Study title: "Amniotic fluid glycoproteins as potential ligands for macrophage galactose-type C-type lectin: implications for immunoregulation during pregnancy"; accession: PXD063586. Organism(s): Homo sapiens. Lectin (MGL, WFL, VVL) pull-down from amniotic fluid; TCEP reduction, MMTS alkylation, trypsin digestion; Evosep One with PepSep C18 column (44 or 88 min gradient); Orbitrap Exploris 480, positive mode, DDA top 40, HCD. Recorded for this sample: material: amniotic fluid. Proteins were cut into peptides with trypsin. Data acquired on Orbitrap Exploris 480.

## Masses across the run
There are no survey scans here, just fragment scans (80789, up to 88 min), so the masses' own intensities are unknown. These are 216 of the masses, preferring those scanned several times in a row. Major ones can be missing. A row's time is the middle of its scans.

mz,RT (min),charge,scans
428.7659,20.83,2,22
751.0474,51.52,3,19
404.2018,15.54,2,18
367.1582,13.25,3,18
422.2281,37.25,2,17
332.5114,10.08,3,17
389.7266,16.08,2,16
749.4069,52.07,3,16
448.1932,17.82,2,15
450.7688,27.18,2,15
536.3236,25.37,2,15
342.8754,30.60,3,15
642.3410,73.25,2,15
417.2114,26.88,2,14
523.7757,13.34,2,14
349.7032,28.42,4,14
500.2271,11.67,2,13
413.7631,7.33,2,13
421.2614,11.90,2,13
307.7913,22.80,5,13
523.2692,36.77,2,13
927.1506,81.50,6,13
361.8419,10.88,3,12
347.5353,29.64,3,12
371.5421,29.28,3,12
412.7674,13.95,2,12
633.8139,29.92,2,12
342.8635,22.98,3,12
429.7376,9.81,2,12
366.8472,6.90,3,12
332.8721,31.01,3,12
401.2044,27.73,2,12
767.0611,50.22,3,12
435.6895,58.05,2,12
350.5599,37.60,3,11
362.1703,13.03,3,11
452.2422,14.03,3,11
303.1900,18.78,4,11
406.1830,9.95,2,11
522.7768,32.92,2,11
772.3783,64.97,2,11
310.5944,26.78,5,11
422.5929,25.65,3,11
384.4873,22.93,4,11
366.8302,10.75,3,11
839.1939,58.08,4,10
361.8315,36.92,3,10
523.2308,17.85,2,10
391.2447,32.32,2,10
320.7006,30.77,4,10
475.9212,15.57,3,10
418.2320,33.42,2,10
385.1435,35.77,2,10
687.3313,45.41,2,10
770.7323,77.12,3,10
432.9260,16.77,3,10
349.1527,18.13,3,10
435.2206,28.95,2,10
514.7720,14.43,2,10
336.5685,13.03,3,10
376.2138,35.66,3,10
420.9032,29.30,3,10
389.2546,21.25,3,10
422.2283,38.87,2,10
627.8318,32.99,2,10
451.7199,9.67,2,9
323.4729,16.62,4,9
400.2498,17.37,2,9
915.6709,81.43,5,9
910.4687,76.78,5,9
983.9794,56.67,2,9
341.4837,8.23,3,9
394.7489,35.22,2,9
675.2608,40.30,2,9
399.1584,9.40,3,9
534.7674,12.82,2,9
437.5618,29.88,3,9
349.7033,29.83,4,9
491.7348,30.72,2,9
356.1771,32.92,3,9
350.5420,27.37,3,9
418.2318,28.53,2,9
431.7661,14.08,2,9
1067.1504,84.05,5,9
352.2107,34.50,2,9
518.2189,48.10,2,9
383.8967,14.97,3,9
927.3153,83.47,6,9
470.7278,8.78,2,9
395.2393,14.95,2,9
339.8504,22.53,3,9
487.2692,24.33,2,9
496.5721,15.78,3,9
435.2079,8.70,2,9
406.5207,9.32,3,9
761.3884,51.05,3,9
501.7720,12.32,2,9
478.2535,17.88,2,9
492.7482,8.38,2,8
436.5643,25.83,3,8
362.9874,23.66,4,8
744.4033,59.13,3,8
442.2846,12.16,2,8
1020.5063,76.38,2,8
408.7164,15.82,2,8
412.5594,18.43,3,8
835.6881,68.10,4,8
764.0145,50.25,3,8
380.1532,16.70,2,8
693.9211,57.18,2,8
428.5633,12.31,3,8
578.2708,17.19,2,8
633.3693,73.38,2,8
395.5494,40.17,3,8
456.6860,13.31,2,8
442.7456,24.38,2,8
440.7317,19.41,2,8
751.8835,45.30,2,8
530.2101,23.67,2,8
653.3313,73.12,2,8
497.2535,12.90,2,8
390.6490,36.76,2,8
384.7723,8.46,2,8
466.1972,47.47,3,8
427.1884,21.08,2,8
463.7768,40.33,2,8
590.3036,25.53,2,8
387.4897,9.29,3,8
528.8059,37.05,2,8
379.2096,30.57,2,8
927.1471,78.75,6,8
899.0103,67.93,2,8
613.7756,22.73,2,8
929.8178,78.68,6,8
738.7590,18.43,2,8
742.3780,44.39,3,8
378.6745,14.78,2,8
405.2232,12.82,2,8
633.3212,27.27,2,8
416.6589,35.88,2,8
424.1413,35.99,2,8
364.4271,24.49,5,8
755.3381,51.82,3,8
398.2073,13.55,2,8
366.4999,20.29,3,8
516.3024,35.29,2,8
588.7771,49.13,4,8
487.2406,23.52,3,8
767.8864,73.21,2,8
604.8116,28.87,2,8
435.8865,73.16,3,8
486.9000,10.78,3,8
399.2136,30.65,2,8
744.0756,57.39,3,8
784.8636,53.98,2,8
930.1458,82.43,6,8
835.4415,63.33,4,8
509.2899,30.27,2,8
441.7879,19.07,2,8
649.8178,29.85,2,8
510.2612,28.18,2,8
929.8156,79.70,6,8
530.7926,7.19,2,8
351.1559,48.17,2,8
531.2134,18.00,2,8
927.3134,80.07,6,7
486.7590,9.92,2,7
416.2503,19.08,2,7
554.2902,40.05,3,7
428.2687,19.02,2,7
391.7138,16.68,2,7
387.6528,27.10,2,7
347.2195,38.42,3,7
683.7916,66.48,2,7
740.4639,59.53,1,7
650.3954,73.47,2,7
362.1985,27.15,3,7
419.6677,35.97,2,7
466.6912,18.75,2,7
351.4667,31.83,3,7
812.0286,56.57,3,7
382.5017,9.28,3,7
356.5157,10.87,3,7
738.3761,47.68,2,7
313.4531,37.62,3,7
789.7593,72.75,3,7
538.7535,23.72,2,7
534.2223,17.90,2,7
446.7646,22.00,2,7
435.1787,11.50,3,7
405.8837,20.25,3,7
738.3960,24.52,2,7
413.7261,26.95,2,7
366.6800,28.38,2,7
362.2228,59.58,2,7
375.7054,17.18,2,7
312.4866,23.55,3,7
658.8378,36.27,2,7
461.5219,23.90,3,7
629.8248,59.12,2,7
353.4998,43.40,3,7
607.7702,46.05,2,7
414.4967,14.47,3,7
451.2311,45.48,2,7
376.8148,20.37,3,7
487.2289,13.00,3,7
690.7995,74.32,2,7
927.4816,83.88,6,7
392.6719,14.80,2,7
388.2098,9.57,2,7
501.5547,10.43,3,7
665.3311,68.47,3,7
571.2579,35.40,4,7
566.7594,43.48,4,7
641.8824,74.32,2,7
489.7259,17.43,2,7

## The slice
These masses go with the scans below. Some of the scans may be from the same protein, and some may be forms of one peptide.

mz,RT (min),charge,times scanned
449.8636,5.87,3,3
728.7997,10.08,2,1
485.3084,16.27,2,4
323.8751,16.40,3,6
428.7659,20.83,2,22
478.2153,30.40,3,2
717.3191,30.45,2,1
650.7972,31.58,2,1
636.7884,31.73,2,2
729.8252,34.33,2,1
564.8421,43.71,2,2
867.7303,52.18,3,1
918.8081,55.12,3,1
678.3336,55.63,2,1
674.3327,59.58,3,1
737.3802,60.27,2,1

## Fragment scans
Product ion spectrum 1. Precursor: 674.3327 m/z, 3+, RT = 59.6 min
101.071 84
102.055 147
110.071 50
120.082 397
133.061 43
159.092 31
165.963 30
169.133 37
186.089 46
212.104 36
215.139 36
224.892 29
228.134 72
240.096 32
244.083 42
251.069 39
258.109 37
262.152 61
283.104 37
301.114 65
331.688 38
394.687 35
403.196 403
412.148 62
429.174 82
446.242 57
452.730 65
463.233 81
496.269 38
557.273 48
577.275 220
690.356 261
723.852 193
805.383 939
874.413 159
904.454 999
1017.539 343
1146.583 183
Fragment assignments: nothing assigned
First choice: unassigned

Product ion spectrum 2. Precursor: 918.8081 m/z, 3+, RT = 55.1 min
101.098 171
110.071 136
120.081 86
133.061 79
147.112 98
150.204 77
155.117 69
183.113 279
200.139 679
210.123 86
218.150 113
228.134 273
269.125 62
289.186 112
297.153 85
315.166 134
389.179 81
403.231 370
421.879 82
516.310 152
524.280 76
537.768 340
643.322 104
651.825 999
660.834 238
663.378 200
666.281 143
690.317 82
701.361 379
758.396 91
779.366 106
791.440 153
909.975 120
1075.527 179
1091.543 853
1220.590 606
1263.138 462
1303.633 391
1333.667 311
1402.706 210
Fragment assignments: nothing assigned
First choice: no reliable match

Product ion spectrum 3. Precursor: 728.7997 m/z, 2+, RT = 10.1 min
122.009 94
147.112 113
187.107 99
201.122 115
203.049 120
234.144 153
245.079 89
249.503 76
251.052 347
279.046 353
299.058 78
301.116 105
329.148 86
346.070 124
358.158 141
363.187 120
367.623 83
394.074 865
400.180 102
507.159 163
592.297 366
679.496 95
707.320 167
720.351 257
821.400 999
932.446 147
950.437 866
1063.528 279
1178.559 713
Fragment assignments: {"147.11": "y1 +K", "363.19": "y3 +SE", "592.30": "y5 +TQ", "720.35": "y6 +Q", "821.40": "y7 +T", "950.44": "y8 +E", "1063.53": "y9 +L", "1178.56": "y10 +D", "279.05": "b2 +C[+45.9877]E", "394.07": "b3 +D", "507.16": "b4 +L", "122.01": "a1", "251.05": "a2", "245.08": "int. ED", "358.16": "int. EDL"}
First choice: C[+45.9877]EDLETQTQSEK - confident
Source protein: Podocalyxin (PODXL, O00592)

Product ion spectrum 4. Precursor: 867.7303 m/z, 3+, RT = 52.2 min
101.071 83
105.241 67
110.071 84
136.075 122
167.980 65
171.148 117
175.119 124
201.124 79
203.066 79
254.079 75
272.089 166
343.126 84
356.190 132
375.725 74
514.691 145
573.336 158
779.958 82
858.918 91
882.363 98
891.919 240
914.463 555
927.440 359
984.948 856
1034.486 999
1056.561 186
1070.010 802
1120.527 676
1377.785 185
Fragment assignments: {"175.12": "y1 +R", "573.34": "y5", "914.46": "y8 +PED", "891.92": "y15++", "927.44": "y16++ +A", "984.95": "y17++ +D", "1034.49": "y18++ +V", "1070.01": "y19++ +A", "1120.53": "y20++ +T", "203.07": "b2 +DS", "272.09": "b3-H2O", "343.13": "b4-H2O", "110.07": "Imm-H"}
First choice: DSSATAVDAIC[+45.9877]THRPDPEDLGLDR via the M+1 peak - probable
Source protein: Mucin-16 (MUC16, Q8WXI7)

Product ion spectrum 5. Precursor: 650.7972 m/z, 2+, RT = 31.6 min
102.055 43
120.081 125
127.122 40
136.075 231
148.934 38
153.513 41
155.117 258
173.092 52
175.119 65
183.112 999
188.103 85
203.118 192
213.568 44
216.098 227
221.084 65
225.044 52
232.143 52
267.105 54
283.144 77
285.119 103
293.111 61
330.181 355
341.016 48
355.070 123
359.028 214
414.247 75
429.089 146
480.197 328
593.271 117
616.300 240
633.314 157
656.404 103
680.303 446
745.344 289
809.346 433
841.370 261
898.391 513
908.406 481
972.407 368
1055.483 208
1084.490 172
Fragment assignments: {"175.12": "y1 +R", "841.37": "y7", "898.39": "y8 +G", "1084.49": "y10 +SV", "593.27": "y11++ +T", "216.10": "b2 +NT", "285.12": "b3-H2O", "188.10": "a2", "136.08": "Imm-Y"}
First choice: NTSVGPLYSGC[+45.9877]R via the M+1 peak - probable
Source protein: Mucin-16 (MUC16, Q8WXI7)

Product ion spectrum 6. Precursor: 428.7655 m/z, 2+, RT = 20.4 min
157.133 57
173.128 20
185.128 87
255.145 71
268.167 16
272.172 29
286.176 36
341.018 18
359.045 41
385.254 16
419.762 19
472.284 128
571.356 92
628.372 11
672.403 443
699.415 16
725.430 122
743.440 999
Fragment assignments: {"272.17": "y2 +PR", "385.25": "y3 +I", "743.44": "y7", "472.28": "b5", "255.15": "y2-NH3", "725.43": "y7-H2O", "173.13": "a2", "419.76": "precursor-H2O++"}
First choice: ISIGTIPR - possible
Source protein: Mucin-16 (MUC16, Q8WXI7), if the peptide is right

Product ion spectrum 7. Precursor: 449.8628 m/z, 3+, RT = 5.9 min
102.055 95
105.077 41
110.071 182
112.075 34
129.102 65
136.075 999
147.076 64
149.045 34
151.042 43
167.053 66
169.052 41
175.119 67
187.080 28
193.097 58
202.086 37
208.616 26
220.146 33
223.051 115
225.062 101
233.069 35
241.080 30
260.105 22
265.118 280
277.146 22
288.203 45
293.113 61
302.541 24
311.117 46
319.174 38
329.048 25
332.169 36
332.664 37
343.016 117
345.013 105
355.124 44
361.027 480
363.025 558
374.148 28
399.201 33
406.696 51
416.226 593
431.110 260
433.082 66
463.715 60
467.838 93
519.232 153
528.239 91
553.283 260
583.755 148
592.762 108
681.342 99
Fragment assignments: {"175.12": "y1 +R", "319.17": "y3 +GS", "416.23": "y4 +P", "208.62": "y4++", "553.28": "y5 +H", "277.15": "y5++", "681.34": "y6 +Q", "406.70": "y7++ +M", "463.72": "y8++ +N", "528.24": "y9++ +E", "592.76": "y10++ +E", "293.11": "b2 +YE", "399.20": "y4-NH3", "332.17": "y6-H2O++", "332.66": "y6-NH3++", "519.23": "y9-H2O++", "583.76": "y10-H2O++", "265.12": "a2", "260.11": "int. MQ", "374.15": "int. NMQ", "102.06": "Imm-E", "110.07": "Imm-H", "136.08": "Imm-Y"}
First choice: YEENMQHPGSR - confident
Source protein: Mucin-16 (MUC16, Q8WXI7)

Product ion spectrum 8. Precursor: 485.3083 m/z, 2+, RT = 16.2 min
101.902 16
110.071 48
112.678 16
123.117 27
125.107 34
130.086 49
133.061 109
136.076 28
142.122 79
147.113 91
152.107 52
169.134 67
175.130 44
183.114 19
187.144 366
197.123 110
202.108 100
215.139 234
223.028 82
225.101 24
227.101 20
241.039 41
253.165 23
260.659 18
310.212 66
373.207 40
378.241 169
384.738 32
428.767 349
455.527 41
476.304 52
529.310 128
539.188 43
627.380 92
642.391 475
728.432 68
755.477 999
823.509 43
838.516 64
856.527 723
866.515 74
Fragment assignments: {"147.11": "y1 +K", "373.21": "y3 +PE", "529.31": "y4 +R", "642.39": "y5 +L", "755.48": "y6 +L", "378.24": "y6++", "856.53": "y7 +T", "428.77": "y7++", "215.14": "b2 +LT", "823.51": "b7", "130.09": "y1-NH3", "838.52": "y7-H2O", "310.21": "b3-H2O", "187.14": "a2", "476.30": "precursor-H2O++", "227.10": "int. PE"}
First choice: LTLLRPEK - confident
Source protein: Mucin-16 (MUC16, Q8WXI7)

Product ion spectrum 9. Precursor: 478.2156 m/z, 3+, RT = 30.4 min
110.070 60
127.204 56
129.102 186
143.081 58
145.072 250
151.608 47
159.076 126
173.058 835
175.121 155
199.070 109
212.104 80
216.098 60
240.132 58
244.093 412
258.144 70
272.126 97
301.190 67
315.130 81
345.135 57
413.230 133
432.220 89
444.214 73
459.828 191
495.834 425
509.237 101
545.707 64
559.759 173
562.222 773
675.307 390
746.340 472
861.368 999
Fragment assignments: {"175.12": "y1 +R", "413.23": "y3 +TH", "562.22": "y4 +C[+45.9877]", "675.31": "y5 +I", "746.34": "y6 +A", "861.37": "y7 +D", "509.24": "y9++ +GV", "559.76": "y10++ +T", "173.06": "b2 +DG", "244.09": "b3 +A", "315.13": "b4 +A", "216.10": "a3", "143.08": "int. AA", "159.08": "int. TG", "258.14": "int. TGV", "272.13": "int. GVD", "110.07": "Imm-H"}
First choice: DGAATGVDAIC[+45.9877]THR - confident
Source protein: Mucin-16 (MUC16, Q8WXI7)

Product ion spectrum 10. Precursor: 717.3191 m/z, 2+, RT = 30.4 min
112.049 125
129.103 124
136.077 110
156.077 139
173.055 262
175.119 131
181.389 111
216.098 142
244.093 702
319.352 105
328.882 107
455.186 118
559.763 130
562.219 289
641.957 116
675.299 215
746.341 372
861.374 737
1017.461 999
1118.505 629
Fragment assignments: {"175.12": "y1 +R", "562.22": "y4 +C[+45.9877]TH", "675.30": "y5 +I", "746.34": "y6 +A", "861.37": "y7 +D", "1017.46": "y9 +GV", "1118.51": "y10 +T", "559.76": "y10++", "173.06": "b2 +DG", "244.09": "b3 +A", "455.19": "b6-H2O", "216.10": "a3"}
First choice: DGAATGVDAIC[+45.9877]THR via the M+1 peak - confident
Source protein: Mucin-16 (MUC16, Q8WXI7)

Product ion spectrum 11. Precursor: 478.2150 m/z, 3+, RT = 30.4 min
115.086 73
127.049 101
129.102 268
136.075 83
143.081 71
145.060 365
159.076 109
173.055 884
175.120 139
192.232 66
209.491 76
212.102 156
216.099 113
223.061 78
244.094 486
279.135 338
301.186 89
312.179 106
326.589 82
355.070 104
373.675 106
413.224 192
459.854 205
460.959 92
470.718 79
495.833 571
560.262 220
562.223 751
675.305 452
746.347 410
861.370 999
The same precursor as scan 9 and at about the same time. Recurring here: scan 9's b2, b3, y1, y3, y4, y5, y6 and y7.
Fragment assignments: {"175.12": "y1 +R", "312.18": "y2 +H", "413.22": "y3 +T", "562.22": "y4 +C[+45.9877]", "675.31": "y5 +I", "746.35": "y6 +A", "373.68": "y6++", "861.37": "y7 +D", "173.06": "b2 +DG", "244.09": "b3 +A", "145.06": "a2", "216.10": "a3", "115.09": "int. AA-CO", "143.08": "int. AA", "159.08": "int. TG"}
First choice: DGAATGVDAIC[+45.9877]THR - confident
Source protein: Mucin-16 (MUC16, Q8WXI7)

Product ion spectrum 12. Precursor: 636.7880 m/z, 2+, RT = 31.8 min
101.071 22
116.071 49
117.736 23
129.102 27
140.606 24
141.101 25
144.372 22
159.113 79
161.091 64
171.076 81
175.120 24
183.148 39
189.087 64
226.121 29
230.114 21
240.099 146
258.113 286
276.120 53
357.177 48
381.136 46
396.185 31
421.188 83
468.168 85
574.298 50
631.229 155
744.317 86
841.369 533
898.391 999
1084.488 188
Fragment assignments: {"175.12": "y1 +R", "381.14": "y3 +GC[+45.9877]", "468.17": "y4 +S", "631.23": "y5 +Y", "744.32": "y6 +L", "841.37": "y7 +P", "421.19": "y7++", "898.39": "y8 +G", "1084.49": "y10 +SV", "189.09": "b2 +ST", "276.12": "b3 +S", "171.08": "b2-H2O", "357.18": "b4-H2O", "161.09": "a2"}
First choice: STSVGPLYSGC[+45.9877]R - confident
Source protein: Mucin-16 (MUC16, Q8WXI7)

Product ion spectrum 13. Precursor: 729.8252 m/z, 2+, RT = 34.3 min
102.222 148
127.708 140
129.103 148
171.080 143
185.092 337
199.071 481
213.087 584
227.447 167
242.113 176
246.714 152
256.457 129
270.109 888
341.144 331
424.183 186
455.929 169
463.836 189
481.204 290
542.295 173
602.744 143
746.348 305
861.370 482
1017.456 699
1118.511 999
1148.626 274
Fragment assignments: {"746.35": "y6", "861.37": "y7 +D", "1017.46": "y9 +GV", "1118.51": "y10 +T", "199.07": "b2 +[+26.0157]-DG", "270.11": "b3 +A", "341.14": "b4 +A", "424.18": "b5-H2O", "481.20": "b6-H2O", "242.11": "a3"}
First choice: [+26.0157]-DGAATGVDAIC[+45.9877]THR - possible
Source protein: Mucin-16 (MUC16, Q8WXI7), if the peptide is right

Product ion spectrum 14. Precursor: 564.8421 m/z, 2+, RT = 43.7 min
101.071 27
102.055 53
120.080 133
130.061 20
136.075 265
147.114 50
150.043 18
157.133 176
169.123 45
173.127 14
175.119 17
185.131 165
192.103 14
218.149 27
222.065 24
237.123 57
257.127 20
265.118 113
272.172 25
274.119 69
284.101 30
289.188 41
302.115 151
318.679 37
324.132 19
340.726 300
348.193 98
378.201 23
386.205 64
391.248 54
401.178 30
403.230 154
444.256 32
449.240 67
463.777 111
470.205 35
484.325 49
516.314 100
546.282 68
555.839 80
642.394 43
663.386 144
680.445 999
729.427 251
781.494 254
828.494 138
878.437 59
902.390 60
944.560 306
Fragment assignments: {"175.12": "y1 +R", "272.17": "y2 +P", "484.33": "y4 +VL", "680.45": "y6 +PV", "340.73": "y6++", "781.49": "y7 +T", "391.25": "y7++", "944.56": "y8 +Y", "185.13": "b2 +AL", "348.19": "b3 +Y", "449.24": "b4 +T", "463.78": "y8-H2O++", "157.13": "a2", "555.84": "precursor-H2O++", "237.12": "int. YT-CO", "265.12": "int. YT", "378.20": "int. LYT", "136.08": "Imm-Y"}
First choice: ALYTPVVLPR - confident
Source protein: Angiotensinogen (AGT, P01019)

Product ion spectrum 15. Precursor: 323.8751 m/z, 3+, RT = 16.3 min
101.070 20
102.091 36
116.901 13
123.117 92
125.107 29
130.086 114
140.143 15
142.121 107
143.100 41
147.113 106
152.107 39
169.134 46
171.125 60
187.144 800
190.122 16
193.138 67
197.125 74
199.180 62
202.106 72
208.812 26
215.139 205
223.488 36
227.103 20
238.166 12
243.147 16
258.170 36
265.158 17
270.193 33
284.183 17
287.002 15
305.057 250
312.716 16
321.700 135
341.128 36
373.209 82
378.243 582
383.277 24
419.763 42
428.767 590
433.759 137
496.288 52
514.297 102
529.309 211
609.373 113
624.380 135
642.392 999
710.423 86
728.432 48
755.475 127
The same neutral mass as scan 8, in a different charge state and at about the same time. The peaks in common include that scan's b2, y1, y3, y4, y5, y6, y6++ and y7++.
Fragment assignments: {"147.11": "y1 +K", "373.21": "y3 +PE", "529.31": "y4 +R", "265.16": "y4++", "642.39": "y5 +L", "321.70": "y5++", "755.48": "y6 +L", "378.24": "y6++", "428.77": "y7++ +T", "215.14": "b2 +LT", "130.09": "y1-NH3", "624.38": "y5-H2O", "419.76": "y7-H2O++", "187.14": "a2", "227.10": "int. PE", "270.19": "int. LR", "383.28": "int. LLR", "496.29": "int. LRPE"}
First choice: LTLLRPEK - confident
Source protein: Mucin-16 (MUC16, Q8WXI7)

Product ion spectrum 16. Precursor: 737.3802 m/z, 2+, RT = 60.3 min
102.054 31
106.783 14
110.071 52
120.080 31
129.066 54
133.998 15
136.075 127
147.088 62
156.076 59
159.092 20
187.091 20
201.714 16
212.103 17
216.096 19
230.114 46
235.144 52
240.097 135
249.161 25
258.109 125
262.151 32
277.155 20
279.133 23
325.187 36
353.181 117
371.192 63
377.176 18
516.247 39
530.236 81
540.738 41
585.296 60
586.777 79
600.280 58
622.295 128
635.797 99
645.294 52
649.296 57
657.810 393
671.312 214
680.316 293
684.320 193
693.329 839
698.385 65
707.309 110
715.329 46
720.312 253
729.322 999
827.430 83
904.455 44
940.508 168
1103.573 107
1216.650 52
Fragment assignments: {"156.08": "y1 +H", "585.30": "y5", "698.39": "y6 +L", "827.43": "y7 +E", "940.51": "y8 +L", "1103.57": "y9 +Y", "1216.65": "y10 +L", "258.11": "b2 +EQ", "371.19": "b3 +L", "240.10": "b2-H2O", "353.18": "b3-H2O", "516.25": "b4-H2O", "102.05": "a1", "230.11": "a2", "110.07": "Imm-H", "136.08": "Imm-Y"}
First choice: EQLYLELSQLTH - confident
Source protein: Mucin-16 (MUC16, Q8WXI7)

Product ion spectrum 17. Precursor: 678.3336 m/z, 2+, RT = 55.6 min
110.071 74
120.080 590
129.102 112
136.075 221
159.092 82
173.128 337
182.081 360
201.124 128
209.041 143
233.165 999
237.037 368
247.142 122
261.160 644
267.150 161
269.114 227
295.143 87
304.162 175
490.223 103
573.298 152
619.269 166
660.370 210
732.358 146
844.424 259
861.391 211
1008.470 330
Fragment assignments: {"304.16": "y2 +ER", "490.22": "y4 +AD", "619.27": "y5 +E", "732.36": "y6 +L", "861.39": "y7 +E", "1008.47": "y8 +F", "201.12": "b2 +SI", "173.13": "a2", "120.08": "Imm-F"}
First choice: SIFFELEADER - probable
Source protein: Angiotensinogen (AGT, P01019)

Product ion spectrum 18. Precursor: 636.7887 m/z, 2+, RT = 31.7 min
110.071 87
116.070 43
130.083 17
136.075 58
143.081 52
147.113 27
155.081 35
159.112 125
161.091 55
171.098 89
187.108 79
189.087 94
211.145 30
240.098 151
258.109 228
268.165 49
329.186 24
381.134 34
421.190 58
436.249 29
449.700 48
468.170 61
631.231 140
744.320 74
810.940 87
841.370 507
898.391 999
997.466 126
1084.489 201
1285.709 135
The same precursor as scan 12 and at about the same time. Recurring here: scan 12's y3, y4, y5, y6, y7, y7++, y8 and y10.
Fragment assignments: {"381.13": "y3 +GC[+45.9877]R", "468.17": "y4 +S", "631.23": "y5 +Y", "744.32": "y6 +L", "841.37": "y7 +P", "421.19": "y7++", "898.39": "y8 +G", "449.70": "y8++", "997.47": "y9 +V", "1084.49": "y10 +S", "189.09": "b2 +ST", "258.11": "b3-H2O", "161.09": "a2", "155.08": "int. GP", "159.11": "int. SV-CO", "187.11": "int. SV", "211.15": "int. PL", "268.17": "int. GPL", "136.08": "Imm-Y"}
First choice: STSVGPLYSGC[+45.9877]R - confident
Source protein: Mucin-16 (MUC16, Q8WXI7)

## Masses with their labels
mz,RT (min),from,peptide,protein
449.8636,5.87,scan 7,YEENMQHPGSR,MUC16
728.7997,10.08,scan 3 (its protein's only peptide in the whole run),C[+45.9877]EDLETQTQSEK,PODXL (rests on one peptide)
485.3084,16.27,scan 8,LTLLRPEK,MUC16
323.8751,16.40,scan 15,LTLLRPEK,MUC16
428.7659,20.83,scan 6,ISIGTIPR (only a guess),"MUC16, if the peptide is right"
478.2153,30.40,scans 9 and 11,DGAATGVDAIC[+45.9877]THR,MUC16
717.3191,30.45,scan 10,DGAATGVDAIC[+45.9877]THR via the M+1 peak,MUC16
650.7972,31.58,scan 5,NTSVGPLYSGC[+45.9877]R via the M+1 peak,MUC16
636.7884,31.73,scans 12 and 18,STSVGPLYSGC[+45.9877]R,MUC16
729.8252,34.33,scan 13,[+26.0157]-DGAATGVDAIC[+45.9877]THR (only a guess),"MUC16, if the peptide is right"
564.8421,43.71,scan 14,ALYTPVVLPR,AGT
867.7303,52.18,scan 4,DSSATAVDAIC[+45.9877]THRPDPEDLGLDR via the M+1 peak,MUC16
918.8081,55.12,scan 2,unlabelled,-
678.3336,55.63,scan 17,SIFFELEADER,AGT
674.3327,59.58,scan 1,unlabelled,-
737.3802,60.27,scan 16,EQLYLELSQLTH,MUC16

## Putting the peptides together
- Scans 4, 5, 7, 8, 9, 10, 11, 12, 15, 16 and 18: 7 peptides of Mucin-16 (MUC16, Q8WXI7). These scans cover residues 12136-12159, 12272-12305, 13209-13220, 13648-13658 and 13876-13887 of its 14507 residues. Scans 6 and 13 may belong here too.
- Scans 14 and 17: 2 peptides of Angiotensinogen (AGT, P01019). These scans cover residues 219-228 and 418-428 of its 476 residues.